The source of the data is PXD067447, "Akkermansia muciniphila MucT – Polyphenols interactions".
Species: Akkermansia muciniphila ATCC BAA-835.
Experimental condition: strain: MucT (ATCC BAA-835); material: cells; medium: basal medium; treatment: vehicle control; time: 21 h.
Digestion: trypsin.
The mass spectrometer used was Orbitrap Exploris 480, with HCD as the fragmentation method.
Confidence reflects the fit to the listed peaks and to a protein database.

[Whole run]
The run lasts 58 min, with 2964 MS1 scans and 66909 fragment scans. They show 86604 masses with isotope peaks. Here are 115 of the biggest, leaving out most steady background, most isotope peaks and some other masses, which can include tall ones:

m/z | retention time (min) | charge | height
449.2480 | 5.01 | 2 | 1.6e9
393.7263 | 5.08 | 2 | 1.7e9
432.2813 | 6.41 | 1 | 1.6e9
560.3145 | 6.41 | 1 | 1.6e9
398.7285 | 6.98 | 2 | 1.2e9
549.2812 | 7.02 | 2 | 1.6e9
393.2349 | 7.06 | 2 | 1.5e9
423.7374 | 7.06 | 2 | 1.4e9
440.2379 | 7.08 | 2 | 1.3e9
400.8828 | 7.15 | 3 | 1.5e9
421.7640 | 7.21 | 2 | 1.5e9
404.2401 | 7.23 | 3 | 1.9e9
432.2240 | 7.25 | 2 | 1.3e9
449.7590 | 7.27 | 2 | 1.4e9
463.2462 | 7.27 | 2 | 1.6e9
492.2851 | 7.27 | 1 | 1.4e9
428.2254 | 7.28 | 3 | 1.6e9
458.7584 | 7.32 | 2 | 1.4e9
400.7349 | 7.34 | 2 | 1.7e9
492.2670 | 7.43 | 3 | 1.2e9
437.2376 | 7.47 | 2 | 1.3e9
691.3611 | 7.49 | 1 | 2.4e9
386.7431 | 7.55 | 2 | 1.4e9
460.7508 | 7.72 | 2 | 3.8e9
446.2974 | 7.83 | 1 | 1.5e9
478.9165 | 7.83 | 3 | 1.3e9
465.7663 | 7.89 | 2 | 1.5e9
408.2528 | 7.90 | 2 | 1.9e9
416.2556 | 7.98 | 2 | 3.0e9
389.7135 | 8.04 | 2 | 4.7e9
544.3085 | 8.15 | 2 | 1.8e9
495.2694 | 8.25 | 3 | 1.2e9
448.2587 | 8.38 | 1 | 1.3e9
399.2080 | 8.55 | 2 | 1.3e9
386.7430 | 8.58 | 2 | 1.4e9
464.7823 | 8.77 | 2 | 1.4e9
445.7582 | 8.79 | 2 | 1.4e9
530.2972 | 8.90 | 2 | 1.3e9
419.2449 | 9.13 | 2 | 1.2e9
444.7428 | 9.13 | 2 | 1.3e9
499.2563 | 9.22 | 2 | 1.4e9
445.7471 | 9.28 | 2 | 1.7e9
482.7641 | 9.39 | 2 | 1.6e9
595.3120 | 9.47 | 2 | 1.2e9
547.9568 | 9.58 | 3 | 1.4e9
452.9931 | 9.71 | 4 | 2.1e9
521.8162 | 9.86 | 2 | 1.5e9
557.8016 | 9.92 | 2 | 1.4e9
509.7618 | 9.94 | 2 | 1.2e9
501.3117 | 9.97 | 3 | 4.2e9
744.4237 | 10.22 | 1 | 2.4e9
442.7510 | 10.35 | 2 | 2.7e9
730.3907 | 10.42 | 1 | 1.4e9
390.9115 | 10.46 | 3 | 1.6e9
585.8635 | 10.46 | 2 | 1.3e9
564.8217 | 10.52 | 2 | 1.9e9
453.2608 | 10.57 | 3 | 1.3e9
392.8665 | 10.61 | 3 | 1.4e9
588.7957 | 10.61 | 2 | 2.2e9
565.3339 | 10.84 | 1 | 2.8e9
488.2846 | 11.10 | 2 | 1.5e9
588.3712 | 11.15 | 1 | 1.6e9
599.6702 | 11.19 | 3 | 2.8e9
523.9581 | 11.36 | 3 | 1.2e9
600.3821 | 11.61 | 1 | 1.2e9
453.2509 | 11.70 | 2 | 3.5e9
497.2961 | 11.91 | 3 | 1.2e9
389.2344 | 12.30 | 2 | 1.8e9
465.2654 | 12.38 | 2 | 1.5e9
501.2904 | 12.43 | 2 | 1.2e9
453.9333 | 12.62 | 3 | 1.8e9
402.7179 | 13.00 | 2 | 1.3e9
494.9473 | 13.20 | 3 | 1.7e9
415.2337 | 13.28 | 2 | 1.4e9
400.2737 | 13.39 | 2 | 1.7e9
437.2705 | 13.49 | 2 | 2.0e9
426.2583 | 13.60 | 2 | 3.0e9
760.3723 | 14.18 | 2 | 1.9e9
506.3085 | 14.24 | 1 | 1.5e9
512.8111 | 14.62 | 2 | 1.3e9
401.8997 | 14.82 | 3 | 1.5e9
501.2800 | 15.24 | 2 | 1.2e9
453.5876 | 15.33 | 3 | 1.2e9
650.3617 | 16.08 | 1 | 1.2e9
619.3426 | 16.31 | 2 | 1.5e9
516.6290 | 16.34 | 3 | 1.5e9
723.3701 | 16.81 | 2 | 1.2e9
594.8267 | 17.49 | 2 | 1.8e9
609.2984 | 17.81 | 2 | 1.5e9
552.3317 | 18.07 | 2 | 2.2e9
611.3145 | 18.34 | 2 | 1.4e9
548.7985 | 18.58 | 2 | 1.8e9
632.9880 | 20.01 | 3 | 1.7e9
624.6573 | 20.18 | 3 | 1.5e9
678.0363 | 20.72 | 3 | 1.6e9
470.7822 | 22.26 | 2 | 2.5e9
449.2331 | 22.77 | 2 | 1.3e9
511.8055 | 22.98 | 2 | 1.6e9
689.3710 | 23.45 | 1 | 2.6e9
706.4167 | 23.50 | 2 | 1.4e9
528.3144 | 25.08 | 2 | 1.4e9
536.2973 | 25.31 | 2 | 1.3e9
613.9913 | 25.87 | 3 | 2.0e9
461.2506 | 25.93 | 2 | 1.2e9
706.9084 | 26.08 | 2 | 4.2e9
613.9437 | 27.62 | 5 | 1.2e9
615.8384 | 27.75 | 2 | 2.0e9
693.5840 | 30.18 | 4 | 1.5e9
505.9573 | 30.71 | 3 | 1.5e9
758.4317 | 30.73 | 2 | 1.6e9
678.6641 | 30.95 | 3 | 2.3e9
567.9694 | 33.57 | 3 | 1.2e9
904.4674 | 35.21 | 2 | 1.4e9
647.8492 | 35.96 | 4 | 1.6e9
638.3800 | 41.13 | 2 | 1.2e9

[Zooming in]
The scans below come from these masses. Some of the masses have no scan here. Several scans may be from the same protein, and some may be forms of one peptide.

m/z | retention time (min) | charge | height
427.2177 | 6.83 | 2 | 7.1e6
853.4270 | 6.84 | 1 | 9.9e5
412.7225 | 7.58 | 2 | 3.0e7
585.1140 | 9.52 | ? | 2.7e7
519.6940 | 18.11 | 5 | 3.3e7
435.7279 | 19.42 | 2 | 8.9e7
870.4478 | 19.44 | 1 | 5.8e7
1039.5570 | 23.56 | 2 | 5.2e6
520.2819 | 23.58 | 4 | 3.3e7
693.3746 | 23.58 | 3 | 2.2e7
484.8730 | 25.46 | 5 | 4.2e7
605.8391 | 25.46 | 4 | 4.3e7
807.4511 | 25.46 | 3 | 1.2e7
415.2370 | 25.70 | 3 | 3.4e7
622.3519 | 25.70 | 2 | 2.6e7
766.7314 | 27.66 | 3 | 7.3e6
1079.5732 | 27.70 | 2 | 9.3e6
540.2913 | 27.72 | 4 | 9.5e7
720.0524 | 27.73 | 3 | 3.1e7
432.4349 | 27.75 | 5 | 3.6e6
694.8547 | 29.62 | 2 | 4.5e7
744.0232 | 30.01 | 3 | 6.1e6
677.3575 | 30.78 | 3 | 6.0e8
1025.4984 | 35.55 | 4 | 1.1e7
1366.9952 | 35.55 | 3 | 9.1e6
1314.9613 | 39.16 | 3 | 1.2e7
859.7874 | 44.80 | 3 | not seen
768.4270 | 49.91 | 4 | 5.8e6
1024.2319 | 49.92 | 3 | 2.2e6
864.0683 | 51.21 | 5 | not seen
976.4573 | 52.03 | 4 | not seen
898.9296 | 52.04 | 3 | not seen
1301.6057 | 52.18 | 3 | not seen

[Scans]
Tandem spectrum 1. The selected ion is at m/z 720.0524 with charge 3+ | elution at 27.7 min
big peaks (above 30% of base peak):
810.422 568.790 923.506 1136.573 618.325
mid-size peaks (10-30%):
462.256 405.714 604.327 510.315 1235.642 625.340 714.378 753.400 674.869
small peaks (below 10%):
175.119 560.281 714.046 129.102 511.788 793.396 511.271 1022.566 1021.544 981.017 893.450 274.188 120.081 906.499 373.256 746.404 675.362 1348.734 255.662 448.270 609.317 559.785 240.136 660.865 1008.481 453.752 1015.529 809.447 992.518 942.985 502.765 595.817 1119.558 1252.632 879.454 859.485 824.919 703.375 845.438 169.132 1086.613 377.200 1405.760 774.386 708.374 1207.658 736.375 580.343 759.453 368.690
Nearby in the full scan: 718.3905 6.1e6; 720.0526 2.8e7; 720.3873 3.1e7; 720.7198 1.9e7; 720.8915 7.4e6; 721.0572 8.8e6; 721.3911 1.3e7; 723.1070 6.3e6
Rank 1: KYRPLTFDDVLGQDHVVR (confident)
What each peak is: 175.119: y(1) +R, 274.188: y(2) +V, 373.256: y(3) +V, 510.315: y(4) +H, 255.662: y(4)(2+), 625.340: y(5) +D, 753.400: y(6) +Q, 377.200: y(6)(2+), 810.422: y(7) +G, 405.714: y(7)(2+), 923.506: y(8) +L, 462.256: y(8)(2+), 1022.566: y(9) +V, 511.788: y(9)(2+), 1252.632: y(11) +DD, 1015.529: y(17)(2+), 448.270: b(3) +KYR, 759.453: b(6) +PLT, 1021.544: b(8) +FD, 511.271: b(8)(2+), 1136.573: b(9) +D, 568.790: b(9)(2+), 1235.642: b(10) +V, 618.325: b(10)(2+), 1348.734: b(11) +L, 674.869: b(11)(2+), 1405.760: b(12) +G, 703.375: b(12)(2+), 824.919: b(14)(2+) +QD, 893.450: b(15)(2+) +H, 942.985: b(16)(2+) +V, 992.518: b(17)(2+) +V, 736.375: y(6)-NH3, 368.690: y(6)-NH3(2+), 793.396: y(7)-NH3, 502.765: b(8)-NH3(2+), 1119.558: b(9)-NH3, 559.785: b(9)-H2O(2+), 560.281: b(9)-NH3(2+), 609.317: b(10)-H2O(2+), 714.046: precursor-H2O(3+), 714.378: precursor-NH3(3+), 120.081: immonium F

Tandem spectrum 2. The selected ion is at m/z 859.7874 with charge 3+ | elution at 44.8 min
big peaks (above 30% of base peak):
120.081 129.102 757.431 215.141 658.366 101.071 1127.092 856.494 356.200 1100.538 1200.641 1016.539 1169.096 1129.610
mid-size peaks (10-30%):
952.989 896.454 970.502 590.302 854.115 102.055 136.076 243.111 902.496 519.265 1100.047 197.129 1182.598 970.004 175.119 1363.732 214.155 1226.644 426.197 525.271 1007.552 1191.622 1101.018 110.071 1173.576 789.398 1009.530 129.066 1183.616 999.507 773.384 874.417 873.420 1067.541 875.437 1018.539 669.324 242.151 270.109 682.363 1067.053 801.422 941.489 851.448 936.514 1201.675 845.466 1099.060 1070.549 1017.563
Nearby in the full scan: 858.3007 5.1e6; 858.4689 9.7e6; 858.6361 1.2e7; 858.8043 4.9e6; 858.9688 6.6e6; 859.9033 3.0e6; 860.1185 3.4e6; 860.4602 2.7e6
Rank 1: no reliable match

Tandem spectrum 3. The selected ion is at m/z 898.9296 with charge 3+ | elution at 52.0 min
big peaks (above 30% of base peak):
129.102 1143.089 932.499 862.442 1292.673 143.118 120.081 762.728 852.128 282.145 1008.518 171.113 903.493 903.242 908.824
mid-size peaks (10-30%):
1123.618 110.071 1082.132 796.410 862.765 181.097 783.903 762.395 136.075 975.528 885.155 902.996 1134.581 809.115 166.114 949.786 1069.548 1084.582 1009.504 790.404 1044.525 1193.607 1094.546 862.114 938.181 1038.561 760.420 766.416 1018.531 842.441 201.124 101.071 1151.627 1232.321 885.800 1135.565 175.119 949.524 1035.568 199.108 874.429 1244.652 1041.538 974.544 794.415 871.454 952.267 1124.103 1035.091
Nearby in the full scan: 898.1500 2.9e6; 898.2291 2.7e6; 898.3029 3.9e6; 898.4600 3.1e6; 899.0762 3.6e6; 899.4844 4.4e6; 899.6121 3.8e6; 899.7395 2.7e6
Rank 1: unassigned

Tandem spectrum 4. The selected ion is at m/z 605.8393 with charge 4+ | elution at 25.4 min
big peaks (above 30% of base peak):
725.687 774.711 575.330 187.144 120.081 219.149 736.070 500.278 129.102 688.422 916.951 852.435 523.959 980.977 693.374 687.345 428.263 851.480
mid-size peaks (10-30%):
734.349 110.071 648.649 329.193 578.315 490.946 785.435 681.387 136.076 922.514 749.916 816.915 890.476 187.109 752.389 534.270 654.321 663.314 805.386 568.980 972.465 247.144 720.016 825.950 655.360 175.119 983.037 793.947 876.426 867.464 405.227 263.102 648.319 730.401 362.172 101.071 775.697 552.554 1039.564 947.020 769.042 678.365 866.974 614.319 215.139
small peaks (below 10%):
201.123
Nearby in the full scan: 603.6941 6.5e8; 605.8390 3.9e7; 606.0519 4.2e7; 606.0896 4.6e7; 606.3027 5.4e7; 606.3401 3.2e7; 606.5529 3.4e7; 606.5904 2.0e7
Rank 1: TLKNAIEHNRLAHAYLFVGPR (confident)
What each peak is: 175.119: y(1) +R, 329.193: y(3) +GP, 428.263: y(4) +V, 575.330: y(5) +F, 688.422: y(6) +L, 851.480: y(7) +Y, 922.514: y(8) +A, 825.950: y(14)(2+), 890.476: y(15)(2+) +E, 947.020: y(16)(2+) +I, 655.360: y(17)(3+) +A, 1039.564: y(18)(2+) +N, 693.374: y(18)(3+), 736.070: y(19)(3+) +K, 215.139: b(2) +TL, 681.387: b(12)(2+), 749.916: b(13)(2+) +H, 500.278: b(13)(3+), 785.435: b(14)(2+) +A, 523.959: b(14)(3+), 866.974: b(15)(2+) +Y, 578.315: b(15)(3+), 187.144: a(2), 110.071: immonium H, 120.081: immonium F, 136.076: immonium Y
Likely interfering peptide: VFDVQEAEKRQSQAAAEEVMR, charge 4, m/z 606.05; its peaks: 247.144: b(2), 362.172: b(3), 405.227: y(3), 534.270: y(4), 663.314: y(5), 734.349: y(6), 805.386: y(7), 876.426: y(8)

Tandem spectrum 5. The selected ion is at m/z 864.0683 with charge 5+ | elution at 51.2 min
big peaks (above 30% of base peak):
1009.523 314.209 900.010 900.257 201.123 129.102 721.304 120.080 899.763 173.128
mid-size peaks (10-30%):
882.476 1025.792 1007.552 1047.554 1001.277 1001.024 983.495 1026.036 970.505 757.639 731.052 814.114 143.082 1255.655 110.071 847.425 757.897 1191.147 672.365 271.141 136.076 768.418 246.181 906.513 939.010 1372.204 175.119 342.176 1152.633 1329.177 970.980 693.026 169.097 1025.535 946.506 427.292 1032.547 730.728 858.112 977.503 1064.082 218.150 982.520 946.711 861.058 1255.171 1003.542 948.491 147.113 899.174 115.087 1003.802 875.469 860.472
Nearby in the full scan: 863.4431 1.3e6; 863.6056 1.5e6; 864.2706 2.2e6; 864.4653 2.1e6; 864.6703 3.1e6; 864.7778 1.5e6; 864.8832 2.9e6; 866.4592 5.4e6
Rank 1: C[Propionamide]QRFDLRPIPSEIIAEHLLHIASAEGVSLSREAAFAVAK (unlikely)
What each peak is: 147.113: y(1) +K, 218.150: y(2) +A, 882.476: y(18)(2+), 939.010: y(19)(2+) +I, 1007.552: y(20)(2+) +H, 1064.082: y(21)(2+) +L, 721.304: b(5), 970.505: b(16)(2+), 693.026: b(17)(3+) +H, 730.728: b(18)(3+) +L, 768.418: b(19)(3+) +L, 814.114: b(20)(3+) +H, 875.469: b(22)(3+) +IA, 129.102: y(1)-H2O, 201.123: y(2)-NH3, 1032.547: y(10)-NH3, 860.472: precursor-H2O(5+), 110.071: immonium H, 120.080: immonium F

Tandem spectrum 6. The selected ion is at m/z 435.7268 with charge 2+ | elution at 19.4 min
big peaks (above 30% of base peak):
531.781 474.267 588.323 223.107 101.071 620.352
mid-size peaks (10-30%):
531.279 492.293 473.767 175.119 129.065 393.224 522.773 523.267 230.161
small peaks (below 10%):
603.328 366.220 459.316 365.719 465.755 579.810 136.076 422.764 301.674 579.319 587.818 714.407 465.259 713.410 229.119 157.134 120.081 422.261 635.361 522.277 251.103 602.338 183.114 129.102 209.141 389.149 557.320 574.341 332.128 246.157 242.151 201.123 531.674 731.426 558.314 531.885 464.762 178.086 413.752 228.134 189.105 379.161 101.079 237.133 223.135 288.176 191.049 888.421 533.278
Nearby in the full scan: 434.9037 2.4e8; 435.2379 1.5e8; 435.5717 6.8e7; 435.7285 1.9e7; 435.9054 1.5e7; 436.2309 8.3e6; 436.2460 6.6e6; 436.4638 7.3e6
Rank 1: SYQVFAR (confident)
What each peak is: 175.119: y(1) +R, 246.157: y(2) +A, 393.224: y(3) +F, 492.293: y(4) +V, 620.352: y(5) +Q, 251.103: b(2) +SY, 379.161: b(3) +Q, 603.328: y(5)-NH3, 223.107: a(2), 101.071: immonium Q, 120.081: immonium F, 136.076: immonium Y

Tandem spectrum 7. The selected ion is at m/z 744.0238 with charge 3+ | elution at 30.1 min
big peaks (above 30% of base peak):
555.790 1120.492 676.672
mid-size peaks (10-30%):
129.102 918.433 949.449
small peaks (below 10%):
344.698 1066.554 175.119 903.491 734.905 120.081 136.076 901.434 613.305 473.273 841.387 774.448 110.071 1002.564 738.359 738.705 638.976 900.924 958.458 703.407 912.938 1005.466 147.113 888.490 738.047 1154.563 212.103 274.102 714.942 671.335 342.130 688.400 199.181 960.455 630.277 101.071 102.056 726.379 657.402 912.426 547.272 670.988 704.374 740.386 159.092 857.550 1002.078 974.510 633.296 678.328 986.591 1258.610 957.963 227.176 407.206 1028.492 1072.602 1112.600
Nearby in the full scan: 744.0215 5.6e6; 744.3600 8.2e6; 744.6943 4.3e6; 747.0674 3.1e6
Rank 1: SDLPSFSRDDIRYAAEMTR (probable)
What each peak is: 175.119: y(1) +R, 407.206: y(3) +MT, 678.328: y(6) +AAE, 841.387: y(7) +Y, 555.790: y(9)(2+) +IR, 613.305: y(10)(2+) +D, 957.963: y(16)(2+), 638.976: y(16)(3+), 676.672: y(17)(3+) +L, 1005.466: b(9), 1120.492: b(10) +D, 912.426: b(16)(2+), 547.272: y(9)-NH3(2+), 900.924: y(15)-NH3(2+), 949.449: y(16)-NH3(2+), 102.056: immonium E, 120.081: immonium F, 136.076: immonium Y, 901.434: y(15)-NH3(2+) 13C, 958.458: y(16)(2+) 13C

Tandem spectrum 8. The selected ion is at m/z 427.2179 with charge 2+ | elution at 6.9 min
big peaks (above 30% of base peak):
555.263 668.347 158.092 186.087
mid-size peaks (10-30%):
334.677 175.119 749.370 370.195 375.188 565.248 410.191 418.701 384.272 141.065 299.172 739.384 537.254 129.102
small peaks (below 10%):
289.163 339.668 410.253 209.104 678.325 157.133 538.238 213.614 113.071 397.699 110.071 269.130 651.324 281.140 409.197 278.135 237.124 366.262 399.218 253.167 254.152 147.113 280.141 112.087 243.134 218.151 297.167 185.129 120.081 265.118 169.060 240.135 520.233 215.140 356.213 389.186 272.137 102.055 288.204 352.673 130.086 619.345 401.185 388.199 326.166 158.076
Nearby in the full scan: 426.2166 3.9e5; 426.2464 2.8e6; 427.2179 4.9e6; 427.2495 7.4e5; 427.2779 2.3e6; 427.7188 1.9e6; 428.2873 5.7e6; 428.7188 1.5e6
Rank 1: NAIEHNR (confident)
What each peak is: 175.119: y(1) +R, 289.163: y(2) +N, 555.263: y(4) +EH, 278.135: y(4)(2+), 668.347: y(5) +I, 334.677: y(5)(2+), 739.384: y(6) +A, 370.195: y(6)(2+), 186.087: b(2) +NA, 299.172: b(3) +I, 272.137: y(2)-NH3, 409.197: y(3)-NH3, 537.254: y(4)-H2O, 538.238: y(4)-NH3, 269.130: y(4)-H2O(2+), 651.324: y(5)-NH3, 326.166: y(5)-NH3(2+), 169.060: b(2)-NH3, 158.092: a(2), 418.701: precursor-NH3(2+), 157.133: int(AI-CO), 185.129: int(AI), 215.140: int(IE-CO), 243.134: int(IE), 102.055: immonium E, 110.071: immonium H, 112.087: immonium R-NH3

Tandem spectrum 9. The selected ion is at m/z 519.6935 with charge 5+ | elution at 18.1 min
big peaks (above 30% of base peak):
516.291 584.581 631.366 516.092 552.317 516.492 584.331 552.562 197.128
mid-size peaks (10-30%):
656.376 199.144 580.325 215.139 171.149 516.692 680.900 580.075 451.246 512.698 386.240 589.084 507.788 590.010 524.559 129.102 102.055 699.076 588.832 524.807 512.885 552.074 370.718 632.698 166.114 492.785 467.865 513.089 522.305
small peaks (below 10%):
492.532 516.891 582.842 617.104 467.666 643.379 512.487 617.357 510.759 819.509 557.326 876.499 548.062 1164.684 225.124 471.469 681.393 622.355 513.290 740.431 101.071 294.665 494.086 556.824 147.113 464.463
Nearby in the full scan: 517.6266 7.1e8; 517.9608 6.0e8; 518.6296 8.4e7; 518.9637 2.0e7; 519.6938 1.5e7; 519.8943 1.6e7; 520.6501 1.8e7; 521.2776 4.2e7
Rank 1: unknown

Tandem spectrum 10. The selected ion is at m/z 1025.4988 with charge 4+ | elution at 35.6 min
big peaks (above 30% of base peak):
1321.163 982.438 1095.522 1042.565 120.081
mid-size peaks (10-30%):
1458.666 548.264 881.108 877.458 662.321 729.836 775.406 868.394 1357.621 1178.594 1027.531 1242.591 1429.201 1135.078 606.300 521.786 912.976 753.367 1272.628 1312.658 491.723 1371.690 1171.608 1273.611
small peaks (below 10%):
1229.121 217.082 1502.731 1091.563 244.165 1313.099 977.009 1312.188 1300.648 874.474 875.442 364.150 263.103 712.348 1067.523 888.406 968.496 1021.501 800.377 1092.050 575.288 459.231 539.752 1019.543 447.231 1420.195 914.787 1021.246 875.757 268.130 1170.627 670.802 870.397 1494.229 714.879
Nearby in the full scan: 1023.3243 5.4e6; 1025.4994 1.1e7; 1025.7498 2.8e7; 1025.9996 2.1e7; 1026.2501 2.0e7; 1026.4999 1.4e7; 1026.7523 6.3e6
Rank 1: RTNSFFDNLFDTPSTSSQTQAPVEKEEPAVLSQQSGR (confident)
What each peak is: 447.231: y(4), 575.288: y(5) +Q, 662.321: y(6) +S, 775.406: y(7) +L, 874.474: y(8) +V, 1042.565: y(10) +PA, 521.786: y(10)(2+), 1171.608: y(11) +E, 1300.648: y(12) +E, 714.879: y(13)(2+) +K, 877.458: y(16)(2+) +PVE, 912.976: y(17)(2+) +A, 977.009: y(18)(2+) +Q, 1027.531: y(19)(2+) +T, 1091.563: y(20)(2+) +Q, 1135.078: y(21)(2+) +S, 1178.594: y(22)(2+) +S, 1229.121: y(23)(2+) +T, 1272.628: y(24)(2+) +S, 1321.163: y(25)(2+) +P, 881.108: y(25)(3+), 1371.690: y(26)(2+) +T, 914.787: y(26)(3+), 1429.201: y(27)(2+) +D, 1502.731: y(28)(2+) +F, 459.231: b(4), 606.300: b(5) +F, 753.367: b(6) +F, 868.394: b(7) +D, 982.438: b(8) +N, 491.723: b(8)(2+), 1095.522: b(9) +L, 548.264: b(9)(2+), 1242.591: b(10) +F, 1357.621: b(11) +D, 1458.666: b(12) +T, 729.836: b(12)(2+), 968.496: y(18)-NH3(2+), 1420.195: y(27)-H2O(2+), 1494.229: y(28)-NH3(2+), 539.752: b(9)-NH3(2+), 670.802: b(11)-NH3(2+), 1067.523: a(9), 1021.246: precursor-NH3(4+), 217.082: int(DT), 263.103: int(FD), 364.150: int(FDT), 712.348: int(PVEKEE), 120.081: immonium F, 1021.501: precursor-NH3(4+) 13C

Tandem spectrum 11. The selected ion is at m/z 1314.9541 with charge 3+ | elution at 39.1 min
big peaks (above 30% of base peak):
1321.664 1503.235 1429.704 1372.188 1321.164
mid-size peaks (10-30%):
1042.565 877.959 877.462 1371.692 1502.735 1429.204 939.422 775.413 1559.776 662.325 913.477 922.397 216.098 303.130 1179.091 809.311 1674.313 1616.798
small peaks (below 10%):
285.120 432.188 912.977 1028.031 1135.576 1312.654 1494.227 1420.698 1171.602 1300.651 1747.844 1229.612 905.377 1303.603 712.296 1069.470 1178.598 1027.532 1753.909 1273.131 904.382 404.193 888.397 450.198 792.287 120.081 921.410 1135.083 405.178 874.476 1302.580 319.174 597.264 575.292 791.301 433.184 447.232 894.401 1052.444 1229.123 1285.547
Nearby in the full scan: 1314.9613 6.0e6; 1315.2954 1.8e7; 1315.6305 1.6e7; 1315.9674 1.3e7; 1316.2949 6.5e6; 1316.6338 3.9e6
Against scan 10, this peptide measures about 156.13 Da lighter. Recurring here: scan 10's y(19)(2+), y(21)(2+), y(22)(2+), y(23)(2+), y(25)(2+), y(26)(2+), y(27)(2+) and y(28)(2+).
Rank 1: TNSFFDNLFDTPSTSSQTQAPVEKEEPAVLSQQSGR (confident)
What each peak is: 319.174: y(3) +SGR, 447.232: y(4) +Q, 575.292: y(5) +Q, 662.325: y(6) +S, 775.413: y(7) +L, 874.476: y(8) +V, 1042.565: y(10) +PA, 1171.602: y(11) +E, 1300.651: y(12) +E, 1753.909: y(16), 877.462: y(16)(2+), 912.977: y(17)(2+) +A, 1027.532: y(19)(2+) +TQ, 1135.083: y(21)(2+) +SQ, 1178.598: y(22)(2+) +S, 1229.123: y(23)(2+) +T, 1321.164: y(25)(2+) +PS, 1371.692: y(26)(2+) +T, 1429.204: y(27)(2+) +D, 1502.735: y(28)(2+) +F, 216.098: b(2) +TN, 303.130: b(3) +S, 450.198: b(4) +F, 597.264: b(5) +F, 712.296: b(6) +D, 939.422: b(8) +NL, 1302.580: b(11) +FDT, 1312.654: y(25)-NH3(2+), 1420.698: y(27)-NH3(2+), 1494.227: y(28)-NH3(2+), 285.120: b(3)-H2O, 432.188: b(4)-H2O, 809.311: b(7)-NH3, 921.410: b(8)-H2O, 922.397: b(8)-NH3, 1069.470: b(9)-NH3, 1285.547: b(11)-NH3, 120.081: immonium F, 877.959: y(16)(2+) 13C, 913.477: y(17)(2+) 13C, 1028.031: y(19)(2+) 13C, 1135.576: y(21)(2+) 13C, 1179.091: y(22)(2+) 13C, 1321.664: y(25)(2+) 13C, 1372.188: y(26)(2+) 13C, 1429.704: y(27)(2+) 13C, 1503.235: y(28)(2+) 13C

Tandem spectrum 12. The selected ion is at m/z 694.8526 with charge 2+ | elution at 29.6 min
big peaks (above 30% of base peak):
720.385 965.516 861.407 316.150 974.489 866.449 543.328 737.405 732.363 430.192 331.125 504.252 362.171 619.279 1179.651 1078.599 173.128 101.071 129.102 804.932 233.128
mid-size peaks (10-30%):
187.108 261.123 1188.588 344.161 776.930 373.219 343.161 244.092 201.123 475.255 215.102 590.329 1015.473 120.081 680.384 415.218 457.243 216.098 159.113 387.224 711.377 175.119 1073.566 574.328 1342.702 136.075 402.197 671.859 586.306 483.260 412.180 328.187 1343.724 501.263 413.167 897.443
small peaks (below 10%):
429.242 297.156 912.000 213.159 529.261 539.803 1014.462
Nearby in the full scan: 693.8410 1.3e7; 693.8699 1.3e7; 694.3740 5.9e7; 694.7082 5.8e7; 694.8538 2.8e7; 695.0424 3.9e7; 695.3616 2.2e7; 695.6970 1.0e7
Rank 1: SLDVLEIDGASNR (confident)
What each peak is: 175.119: y(1) +R, 504.252: y(5), 619.279: y(6) +D, 732.363: y(7) +I, 861.407: y(8) +E, 974.489: y(9) +L, 1073.566: y(10) +V, 1188.588: y(11) +D, 201.123: b(2) +SL, 316.150: b(3) +D, 415.218: b(4) +V, 173.128: a(2), 387.224: a(4), 216.098: int(GAS), 244.092: int(DGA), 328.187: int(LDV), 331.125: int(DGAS)
Likely interfering peptide: VSQDVLPYTIVEGHPAVTR, charge 3, m/z 694.37; its peaks: 187.108: b(2), 430.192: b(4), 529.261: b(5), 543.328: y(5), 680.384: y(6), 737.405: y(7), 866.449: y(8), 965.516: y(9), 1078.599: y(10), 1179.651: y(11), 1342.702: y(12)

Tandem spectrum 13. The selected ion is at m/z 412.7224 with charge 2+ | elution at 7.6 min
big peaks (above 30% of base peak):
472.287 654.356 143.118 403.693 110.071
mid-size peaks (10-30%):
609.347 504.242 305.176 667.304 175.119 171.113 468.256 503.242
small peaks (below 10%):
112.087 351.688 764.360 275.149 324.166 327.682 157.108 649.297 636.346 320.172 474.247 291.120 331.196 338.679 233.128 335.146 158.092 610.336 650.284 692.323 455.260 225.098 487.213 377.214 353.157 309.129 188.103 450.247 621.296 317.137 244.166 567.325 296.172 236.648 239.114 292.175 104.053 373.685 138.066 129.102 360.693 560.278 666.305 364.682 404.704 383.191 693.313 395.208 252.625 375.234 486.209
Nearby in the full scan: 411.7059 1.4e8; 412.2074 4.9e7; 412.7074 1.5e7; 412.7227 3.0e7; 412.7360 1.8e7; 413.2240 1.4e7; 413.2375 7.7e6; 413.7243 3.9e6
Rank 1: NTHPSLR (confident)
What each peak is: 175.119: y(1) +R, 375.234: y(3) +SL, 472.287: y(4) +P, 236.648: y(4)(2+), 609.347: y(5) +H, 305.176: y(5)(2+), 353.157: b(3) +NTH, 157.108: y(1)-H2O, 158.092: y(1)-NH3, 455.260: y(4)-NH3, 296.172: y(5)-H2O(2+), 335.146: b(3)-H2O, 188.103: a(2), 110.071: immonium H, 112.087: immonium R-NH3
Likely interfering peptide: AVSVHSPK, charge 2, m/z 412.73; its peaks: 171.113: b(2), 244.166: y(2), 331.196: y(3), 468.256: y(4), 567.325: y(5), 654.356: y(6)

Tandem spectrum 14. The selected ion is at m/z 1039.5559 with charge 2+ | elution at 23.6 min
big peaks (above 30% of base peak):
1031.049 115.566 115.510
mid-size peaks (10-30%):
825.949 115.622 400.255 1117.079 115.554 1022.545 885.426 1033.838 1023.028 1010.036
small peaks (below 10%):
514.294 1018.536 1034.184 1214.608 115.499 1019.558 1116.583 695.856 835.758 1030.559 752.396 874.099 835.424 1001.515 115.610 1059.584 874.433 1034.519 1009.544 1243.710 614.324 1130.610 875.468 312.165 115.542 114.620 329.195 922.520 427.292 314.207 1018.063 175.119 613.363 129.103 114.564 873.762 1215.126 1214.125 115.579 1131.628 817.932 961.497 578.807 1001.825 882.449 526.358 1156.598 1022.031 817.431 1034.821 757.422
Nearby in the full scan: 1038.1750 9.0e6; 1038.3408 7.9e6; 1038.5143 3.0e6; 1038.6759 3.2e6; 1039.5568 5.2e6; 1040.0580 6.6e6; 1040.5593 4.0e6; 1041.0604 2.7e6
Against scan 4, this peptide measures about 342.23 Da lighter. Shared peaks include scan 4's y(1), y(3), y(8) and y(14)(2+). Moved by the same mass, divided by the ion's charge: that scan's b(13)(2+) to 578.807 (b(10)(2+) here), b(14)(2+) to 614.324 (b(11)(2+) here), b(15)(2+) to 695.856 (b(12)(2+) here).
Rank 1: NAIEHNRLAHAYLFVGPR (confident)
What each peak is: 175.119: y(1) +R, 329.195: y(3) +GP, 922.520: y(8), 1059.584: y(9) +H, 1130.610: y(10) +A, 1243.710: y(11) +L, 757.422: y(13)(2+) +NR, 825.949: y(14)(2+) +H, 835.424: b(7), 1019.558: b(9) +LA, 1156.598: b(10) +H, 578.807: b(10)(2+), 614.324: b(11)(2+) +A, 695.856: b(12)(2+) +Y, 752.396: b(13)(2+) +L, 875.468: b(15)(2+) +FV, 312.165: y(3)-NH3, 1001.515: b(9)-H2O, 817.431: b(14)-NH3(2+), 1030.559: precursor-H2O(2+), 1031.049: precursor-NH3(2+), 817.932: b(14)-NH3(2+) 13C

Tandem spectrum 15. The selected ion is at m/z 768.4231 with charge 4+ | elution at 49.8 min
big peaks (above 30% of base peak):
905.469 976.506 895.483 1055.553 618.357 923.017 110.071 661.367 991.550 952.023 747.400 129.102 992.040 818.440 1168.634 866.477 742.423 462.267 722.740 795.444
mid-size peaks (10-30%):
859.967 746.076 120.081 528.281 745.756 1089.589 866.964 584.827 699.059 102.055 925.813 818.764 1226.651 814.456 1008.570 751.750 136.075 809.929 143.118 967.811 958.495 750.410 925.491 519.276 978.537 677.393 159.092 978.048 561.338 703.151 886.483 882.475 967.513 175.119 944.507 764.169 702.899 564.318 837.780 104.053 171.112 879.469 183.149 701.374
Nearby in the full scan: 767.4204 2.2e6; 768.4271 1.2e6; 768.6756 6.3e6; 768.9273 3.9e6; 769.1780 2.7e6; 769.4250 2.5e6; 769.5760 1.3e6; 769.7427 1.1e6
Rank 1: FDLRPIPSEIIAEHLLHIASAEGVSLSR (confident)
What each peak is: 175.119: y(1) +R, 462.267: y(4) +SLS, 561.338: y(5) +V, 618.357: y(6) +G, 747.400: y(7) +E, 818.440: y(8) +A, 905.469: y(9) +S, 976.506: y(10) +A, 1089.589: y(11) +I, 1226.651: y(12) +H, 795.444: y(15)(2+) +HLL, 859.967: y(16)(2+) +E, 895.483: y(17)(2+) +A, 952.023: y(18)(2+) +I, 1008.570: y(19)(2+) +I, 702.899: y(26)(4+), 742.423: b(6), 1055.553: b(9) +PSE, 528.281: b(9)(2+), 1168.634: b(10) +I, 584.827: b(10)(2+), 809.929: b(14)(2+), 866.477: b(15)(2+) +L, 923.017: b(16)(2+) +L, 991.550: b(17)(2+) +H, 661.367: b(17)(3+), 699.059: b(18)(3+) +I, 722.740: b(19)(3+) +A, 751.750: b(20)(3+) +S, 958.495: y(10)-H2O, 886.483: y(17)-H2O(2+), 519.276: b(9)-H2O(2+), 764.169: precursor-NH3(4+), 102.055: immonium E, 110.071: immonium H, 120.081: immonium F, 703.151: y(26)(4+) 13C

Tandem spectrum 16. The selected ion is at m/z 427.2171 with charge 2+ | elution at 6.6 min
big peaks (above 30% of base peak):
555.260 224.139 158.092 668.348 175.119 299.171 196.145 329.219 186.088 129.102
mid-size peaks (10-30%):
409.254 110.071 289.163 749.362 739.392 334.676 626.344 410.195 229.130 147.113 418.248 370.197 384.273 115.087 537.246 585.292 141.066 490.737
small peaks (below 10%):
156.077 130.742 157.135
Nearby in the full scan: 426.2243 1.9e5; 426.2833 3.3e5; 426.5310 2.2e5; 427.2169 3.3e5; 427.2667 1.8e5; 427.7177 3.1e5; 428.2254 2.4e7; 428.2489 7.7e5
The same precursor as scan 8 and at about the same time. Recurring here: scan 8's b(3), y(1), y(2), y(4), y(5), y(5)(2+), y(6) and y(6)(2+).
Rank 1: NAIEHNR (confident)
What each peak is: 175.119: y(1) +R, 289.163: y(2) +N, 555.260: y(4) +EH, 668.348: y(5) +I, 334.676: y(5)(2+), 739.392: y(6) +A, 370.197: y(6)(2+), 186.088: b(2) +NA, 299.171: b(3) +I, 537.246: y(4)-H2O, 158.092: a(2), 110.071: immonium H

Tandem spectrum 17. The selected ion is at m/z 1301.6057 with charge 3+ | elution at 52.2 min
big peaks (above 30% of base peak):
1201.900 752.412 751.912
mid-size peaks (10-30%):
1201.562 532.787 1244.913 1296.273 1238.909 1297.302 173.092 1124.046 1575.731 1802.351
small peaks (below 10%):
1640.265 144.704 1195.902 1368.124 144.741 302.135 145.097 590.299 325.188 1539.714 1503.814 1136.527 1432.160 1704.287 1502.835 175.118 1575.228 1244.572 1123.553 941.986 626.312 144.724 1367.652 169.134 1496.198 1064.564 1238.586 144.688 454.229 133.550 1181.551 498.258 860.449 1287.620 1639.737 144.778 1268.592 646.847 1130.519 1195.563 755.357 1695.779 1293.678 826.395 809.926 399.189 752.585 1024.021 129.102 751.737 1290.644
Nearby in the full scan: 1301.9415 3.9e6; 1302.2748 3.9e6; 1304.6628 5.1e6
Rank 1: TAEPVQEASKEENEDNSYYTDPLIDAAMEIFRAR (probable)
What each peak is: 175.118: y(1) +R, 1064.564: y(9), 532.787: y(9)(2+), 590.299: y(10)(2+) +D, 646.847: y(11)(2+) +I, 1502.835: y(13) +PL, 751.912: y(13)(2+), 1123.553: y(19)(2+), 173.092: b(2) +TA, 302.135: b(3) +E, 399.189: b(4) +P, 498.258: b(5) +V, 626.312: b(6) +Q, 755.357: b(7) +E, 826.395: b(8) +A, 1639.737: b(15)-H2O, 145.097: a(2), 325.188: int(PVQ), 454.229: int(EPVQ), 752.412: y(13)(2+) 13C

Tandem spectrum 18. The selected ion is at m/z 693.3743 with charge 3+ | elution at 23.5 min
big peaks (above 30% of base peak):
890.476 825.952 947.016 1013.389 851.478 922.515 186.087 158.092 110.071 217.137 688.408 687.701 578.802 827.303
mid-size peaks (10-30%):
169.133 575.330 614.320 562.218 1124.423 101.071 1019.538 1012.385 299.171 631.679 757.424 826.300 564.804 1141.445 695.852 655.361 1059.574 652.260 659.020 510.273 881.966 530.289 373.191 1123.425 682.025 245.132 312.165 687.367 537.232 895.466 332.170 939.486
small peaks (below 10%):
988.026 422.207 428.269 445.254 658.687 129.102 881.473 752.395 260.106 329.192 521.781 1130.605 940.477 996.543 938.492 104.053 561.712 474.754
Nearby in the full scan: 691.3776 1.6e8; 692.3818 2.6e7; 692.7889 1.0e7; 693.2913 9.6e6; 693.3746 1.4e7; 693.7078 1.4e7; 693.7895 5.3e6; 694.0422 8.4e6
The same neutral mass as scan 14, in a different charge state and at about the same time. Shared peaks include scan 14's b(12)(2+), b(13)(2+), y(3), y(8), y(9), y(10), y(13)(2+) and y(14)(2+).
Rank 1: NAIEHNRLAHAYLFVGPR (confident)
What each peak is: 329.192: y(3) +GPR, 575.330: y(5) +FV, 688.408: y(6) +L, 851.478: y(7) +Y, 922.515: y(8) +A, 1059.574: y(9) +H, 530.289: y(9)(2+), 1130.605: y(10) +A, 757.424: y(13)(2+) +NRL, 825.952: y(14)(2+) +H, 890.476: y(15)(2+) +E, 947.016: y(16)(2+) +I, 631.679: y(16)(3+), 655.361: y(17)(3+) +A, 186.087: b(2) +NA, 299.171: b(3) +I, 474.754: b(8)(2+), 1019.538: b(9) +A, 510.273: b(9)(2+), 578.802: b(10)(2+) +H, 614.320: b(11)(2+) +A, 695.852: b(12)(2+) +Y, 752.395: b(13)(2+) +L, 312.165: y(3)-NH3, 521.781: y(9)-NH3(2+), 881.473: y(15)-H2O(2+), 881.966: y(15)-NH3(2+), 895.466: b(16)-NH3(2+), 158.092: a(2), 687.367: precursor-H2O(3+), 687.701: precursor-NH3(3+), 110.071: immonium H

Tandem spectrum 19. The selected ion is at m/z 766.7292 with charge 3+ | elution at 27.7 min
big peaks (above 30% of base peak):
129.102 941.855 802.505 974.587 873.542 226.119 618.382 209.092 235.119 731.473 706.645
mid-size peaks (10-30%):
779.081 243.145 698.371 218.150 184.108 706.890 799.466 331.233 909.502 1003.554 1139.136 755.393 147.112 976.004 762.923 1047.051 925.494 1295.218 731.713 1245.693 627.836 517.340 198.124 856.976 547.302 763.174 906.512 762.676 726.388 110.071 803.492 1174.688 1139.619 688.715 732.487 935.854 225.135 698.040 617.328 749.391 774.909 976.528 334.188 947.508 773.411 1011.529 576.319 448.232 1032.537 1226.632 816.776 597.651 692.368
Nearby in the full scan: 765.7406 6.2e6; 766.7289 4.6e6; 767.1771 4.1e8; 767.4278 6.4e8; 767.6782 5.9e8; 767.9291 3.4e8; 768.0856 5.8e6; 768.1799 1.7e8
Rank 1: no reliable match
Part of the spectrum fits: NKPHVNVGTIGHVDHGKTSLTAAITSVLAK, charge 4, m/z 767.18; its peaks: 147.112: y(1), 218.150: y(2), 243.145: b(2), 331.233: y(3), 618.382: y(6), 802.505: y(8), 873.542: y(9), 947.508: b(9), 974.587: y(10)

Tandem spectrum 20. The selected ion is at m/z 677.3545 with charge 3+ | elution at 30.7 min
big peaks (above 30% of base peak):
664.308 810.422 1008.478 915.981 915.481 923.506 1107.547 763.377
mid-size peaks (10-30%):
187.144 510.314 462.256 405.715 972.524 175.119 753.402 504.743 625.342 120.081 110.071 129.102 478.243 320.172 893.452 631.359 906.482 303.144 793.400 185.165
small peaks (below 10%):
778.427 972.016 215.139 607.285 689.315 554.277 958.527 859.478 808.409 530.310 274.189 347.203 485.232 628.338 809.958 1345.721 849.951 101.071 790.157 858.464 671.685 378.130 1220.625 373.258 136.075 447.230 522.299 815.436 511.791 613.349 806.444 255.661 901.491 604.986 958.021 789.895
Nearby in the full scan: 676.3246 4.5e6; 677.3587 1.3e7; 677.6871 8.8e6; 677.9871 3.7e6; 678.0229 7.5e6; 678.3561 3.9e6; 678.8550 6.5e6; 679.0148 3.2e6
Relative to scan 1, the neutral mass is about 128.09 Da lighter. The peaks in common include that scan's y(4)(2+), y(5), y(6), y(7), y(7)(2+), y(8), y(8)(2+) and y(9)(2+). Moved by the same mass, divided by the ion's charge: that scan's b(3) to 320.172 (b(2) here), b(6) to 631.359 (b(5) here), b(8) to 893.452 (b(7) here), b(8)(2+) to 447.230 (b(7)(2+) here), b(9) to 1008.478 (b(8) here).
Rank 1: YRPLTFDDVLGQDHVVR (confident)
What each peak is: 175.119: y(1) +R, 274.189: y(2) +V, 373.258: y(3) +V, 510.314: y(4) +H, 255.661: y(4)(2+), 625.342: y(5) +D, 753.402: y(6) +Q, 810.422: y(7) +G, 405.715: y(7)(2+), 923.506: y(8) +L, 462.256: y(8)(2+), 511.791: y(9)(2+) +V, 320.172: b(2) +YR, 530.310: b(4) +PL, 631.359: b(5) +T, 778.427: b(6) +F, 893.452: b(7) +D, 447.230: b(7)(2+), 1008.478: b(8) +D, 504.743: b(8)(2+), 1107.547: b(9) +V, 554.277: b(9)(2+), 1220.625: b(10) +L, 793.400: y(7)-NH3, 906.482: y(8)-NH3, 303.144: b(2)-NH3, 613.349: b(5)-H2O, 378.130: int(FDD), 689.315: int(PLTFDD), 101.071: immonium Q, 110.071: immonium H, 120.081: immonium F, 136.075: immonium Y
Likely interfering peptide: TITGIAKEIGHSHPSVSNIVGEMTAR, charge 4, m/z 677.10; its peaks: 215.139: b(2), 347.203: y(3), 478.243: y(4), 607.285: y(5), 664.308: y(6), 763.377: y(7), 1345.721: b(13)

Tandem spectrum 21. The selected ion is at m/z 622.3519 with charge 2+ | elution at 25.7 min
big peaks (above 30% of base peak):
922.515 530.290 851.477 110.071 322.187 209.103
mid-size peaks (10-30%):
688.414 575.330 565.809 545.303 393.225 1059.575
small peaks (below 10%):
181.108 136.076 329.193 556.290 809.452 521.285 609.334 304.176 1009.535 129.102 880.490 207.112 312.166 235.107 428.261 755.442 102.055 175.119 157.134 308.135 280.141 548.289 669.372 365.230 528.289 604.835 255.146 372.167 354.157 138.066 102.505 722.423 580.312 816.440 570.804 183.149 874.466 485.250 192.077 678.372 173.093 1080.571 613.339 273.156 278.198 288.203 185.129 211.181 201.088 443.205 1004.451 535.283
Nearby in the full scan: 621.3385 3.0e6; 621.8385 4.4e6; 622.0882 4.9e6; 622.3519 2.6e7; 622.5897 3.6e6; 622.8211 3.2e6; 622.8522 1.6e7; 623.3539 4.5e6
Relative to scan 14, the neutral mass is about 834.41 Da lighter. The peaks in common include scan 14's y(1), y(3), y(8) and y(9). Shifted by that mass: scan 14's b(10) to 322.187 (b(3) here).
Rank 1: LAHAYLFVGPR (confident)
What each peak is: 175.119: y(1) +R, 329.193: y(3) +GP, 428.261: y(4) +V, 575.330: y(5) +F, 688.414: y(6) +L, 851.477: y(7) +Y, 922.515: y(8) +A, 1059.575: y(9) +H, 530.290: y(9)(2+), 565.809: y(10)(2+) +A, 185.129: b(2) +LA, 322.187: b(3) +H, 393.225: b(4) +A, 556.290: b(5) +Y, 669.372: b(6) +L, 816.440: b(7) +F, 255.146: y(2)-NH3, 312.166: y(3)-NH3, 304.176: b(3)-H2O, 157.134: a(2), 365.230: a(4), 528.289: a(5), 613.339: precursor-H2O(2+), 181.108: int(AH-CO), 207.112: int(AY-CO), 209.103: int(AH), 235.107: int(AY), 280.141: int(AHA), 372.167: int(HAY), 443.205: int(AHAY), 485.250: int(HAYL), 110.071: immonium H, 136.076: immonium Y

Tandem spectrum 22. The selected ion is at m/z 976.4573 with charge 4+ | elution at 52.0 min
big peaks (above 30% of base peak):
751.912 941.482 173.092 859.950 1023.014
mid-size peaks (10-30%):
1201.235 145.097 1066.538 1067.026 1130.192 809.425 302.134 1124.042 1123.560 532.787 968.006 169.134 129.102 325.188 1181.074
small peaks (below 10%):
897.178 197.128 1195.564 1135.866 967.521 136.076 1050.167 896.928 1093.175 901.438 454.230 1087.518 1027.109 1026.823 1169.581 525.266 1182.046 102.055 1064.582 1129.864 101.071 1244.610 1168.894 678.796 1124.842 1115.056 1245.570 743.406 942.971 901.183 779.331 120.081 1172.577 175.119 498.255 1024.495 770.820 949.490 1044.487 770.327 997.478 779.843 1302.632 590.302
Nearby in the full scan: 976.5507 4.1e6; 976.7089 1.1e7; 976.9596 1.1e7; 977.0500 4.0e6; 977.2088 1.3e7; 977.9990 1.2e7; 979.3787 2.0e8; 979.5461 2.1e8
The same neutral mass as scan 17, in a different charge state and at about the same time. The peaks in common include that scan's b(3), b(5), y(1), y(9), y(9)(2+), y(10)(2+), y(13)(2+) and y(19)(2+).
Rank 1: TAEPVQEASKEENEDNSYYTDPLIDAAMEIFRAR (confident)
What each peak is: 175.119: y(1) +R, 1064.582: y(9), 532.787: y(9)(2+), 590.302: y(10)(2+) +D, 751.912: y(13)(2+) +PLI, 809.425: y(14)(2+) +D, 859.950: y(15)(2+) +T, 941.482: y(16)(2+) +Y, 1023.014: y(17)(2+) +Y, 1066.538: y(18)(2+) +S, 1123.560: y(19)(2+) +N, 1181.074: y(20)(2+) +D, 1245.570: y(21)(2+) +E, 997.478: y(25)(3+), 1050.167: y(27)(3+) +AS, 1093.175: y(28)(3+) +E, 1135.866: y(29)(3+) +Q, 1168.894: y(30)(3+) +V, 1201.235: y(31)(3+) +P, 173.092: b(2) +TA, 302.134: b(3) +E, 498.255: b(5) +PV, 743.406: y(13)-NH3(2+), 1115.056: y(19)-NH3(2+), 1024.495: b(10)-NH3, 145.097: a(2), 169.134: int(PV-CO), 197.128: int(PV), 325.188: int(PVQ), 454.230: int(EPVQ), 525.266: int(PVQEA), 101.071: immonium Q, 102.055: immonium E, 120.081: immonium F, 136.076: immonium Y

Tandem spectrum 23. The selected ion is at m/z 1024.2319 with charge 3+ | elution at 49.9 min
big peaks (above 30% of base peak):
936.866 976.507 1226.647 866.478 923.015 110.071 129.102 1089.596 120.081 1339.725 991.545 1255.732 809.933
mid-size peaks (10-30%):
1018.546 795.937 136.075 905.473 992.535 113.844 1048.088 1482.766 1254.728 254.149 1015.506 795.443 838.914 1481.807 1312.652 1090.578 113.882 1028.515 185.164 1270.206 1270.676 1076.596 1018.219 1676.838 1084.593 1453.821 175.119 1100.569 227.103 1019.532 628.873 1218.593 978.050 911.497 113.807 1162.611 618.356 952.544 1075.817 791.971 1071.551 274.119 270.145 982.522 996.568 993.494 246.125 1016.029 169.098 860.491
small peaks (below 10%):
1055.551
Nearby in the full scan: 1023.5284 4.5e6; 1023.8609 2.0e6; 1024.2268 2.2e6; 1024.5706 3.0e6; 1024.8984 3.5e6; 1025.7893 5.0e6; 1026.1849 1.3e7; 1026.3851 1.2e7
The same neutral mass as scan 15, in a different charge state and at about the same time. Recurring here: scan 15's b(17)(2+), y(1), y(6), y(9), y(10), y(11), y(12) and y(15)(2+).
Rank 1: FDLRPIPSEIIAEHLLHIASAEGVSLSR (probable)
What each peak is: 175.119: y(1) +R, 618.356: y(6), 905.473: y(9) +SAE, 976.507: y(10) +A, 1089.596: y(11) +I, 1226.647: y(12) +H, 1339.725: y(13) +L, 795.443: y(15)(2+) +HL, 1270.206: y(24)(2+), 936.866: y(26)(3+) +LR, 1055.551: b(9), 1481.807: b(13), 809.933: b(14)(2+) +H, 866.478: b(15)(2+) +L, 923.015: b(16)(2+) +L, 991.545: b(17)(2+) +H, 1048.088: b(18)(2+) +I, 1018.219: precursor-H2O(3+), 1018.546: precursor-NH3(3+), 110.071: immonium H, 120.081: immonium F

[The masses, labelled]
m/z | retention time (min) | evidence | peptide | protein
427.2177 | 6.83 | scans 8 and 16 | NAIEHNR | dnaX
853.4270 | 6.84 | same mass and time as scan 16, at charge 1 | NAIEHNR | dnaX
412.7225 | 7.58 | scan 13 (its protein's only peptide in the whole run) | NTHPSLR | DUF4381 domain-containing protein (B2UMP1) (rests on one peptide)
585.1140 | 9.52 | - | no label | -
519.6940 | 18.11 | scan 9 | no label | -
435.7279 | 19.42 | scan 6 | SYQVFAR | dnaX
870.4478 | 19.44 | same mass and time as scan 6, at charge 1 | SYQVFAR | dnaX
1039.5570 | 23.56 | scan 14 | NAIEHNRLAHAYLFVGPR | dnaX
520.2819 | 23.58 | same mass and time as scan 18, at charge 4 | NAIEHNRLAHAYLFVGPR | dnaX
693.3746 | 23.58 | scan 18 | NAIEHNRLAHAYLFVGPR | dnaX
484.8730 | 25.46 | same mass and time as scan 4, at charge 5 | TLKNAIEHNRLAHAYLFVGPR | dnaX
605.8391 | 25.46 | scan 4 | TLKNAIEHNRLAHAYLFVGPR | dnaX
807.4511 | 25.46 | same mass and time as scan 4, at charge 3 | TLKNAIEHNRLAHAYLFVGPR | dnaX
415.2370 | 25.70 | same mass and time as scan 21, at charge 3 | LAHAYLFVGPR | dnaX
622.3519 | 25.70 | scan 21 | LAHAYLFVGPR | dnaX
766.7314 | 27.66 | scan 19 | no label | -
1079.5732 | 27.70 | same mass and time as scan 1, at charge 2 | KYRPLTFDDVLGQDHVVR | dnaX
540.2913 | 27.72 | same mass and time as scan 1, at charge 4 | KYRPLTFDDVLGQDHVVR | dnaX
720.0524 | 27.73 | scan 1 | KYRPLTFDDVLGQDHVVR | dnaX
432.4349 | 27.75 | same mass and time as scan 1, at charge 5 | KYRPLTFDDVLGQDHVVR | dnaX
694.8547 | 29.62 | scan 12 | SLDVLEIDGASNR | dnaX
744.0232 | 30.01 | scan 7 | SDLPSFSRDDIRYAAEMTR | Uncharacterized protein (B2UQS3)
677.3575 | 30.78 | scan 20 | YRPLTFDDVLGQDHVVR | dnaX
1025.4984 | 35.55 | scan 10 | RTNSFFDNLFDTPSTSSQTQAPVEKEEPAVLSQQSGR | dnaX
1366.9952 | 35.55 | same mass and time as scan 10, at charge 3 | RTNSFFDNLFDTPSTSSQTQAPVEKEEPAVLSQQSGR | dnaX
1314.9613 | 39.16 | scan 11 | TNSFFDNLFDTPSTSSQTQAPVEKEEPAVLSQQSGR | dnaX
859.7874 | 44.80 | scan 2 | no label | -
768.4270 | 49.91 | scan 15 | FDLRPIPSEIIAEHLLHIASAEGVSLSR | dnaX
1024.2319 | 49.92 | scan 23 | FDLRPIPSEIIAEHLLHIASAEGVSLSR | dnaX
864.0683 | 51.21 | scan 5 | C[Propionamide]QRFDLRPIPSEIIAEHLLHIASAEGVSLSREAAFAVAK (only a guess) | dnaX, if the peptide is right
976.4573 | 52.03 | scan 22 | TAEPVQEASKEENEDNSYYTDPLIDAAMEIFRAR | dnaX
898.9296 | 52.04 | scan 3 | no label | -
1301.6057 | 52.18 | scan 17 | TAEPVQEASKEENEDNSYYTDPLIDAAMEIFRAR | dnaX

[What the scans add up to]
- Scans 1, 4, 6, 8, 10, 11, 12, 14, 15, 16, 17, 18, 20, 21, 22 and 23: 12 peptides of DNA polymerase III subunit gamma/tau (dnaX, B2URG8). These scans cover residues 2-47, 87-99, 173-200, 542-578 and 695-728 of its 732 residues. Scan 5 may belong here too.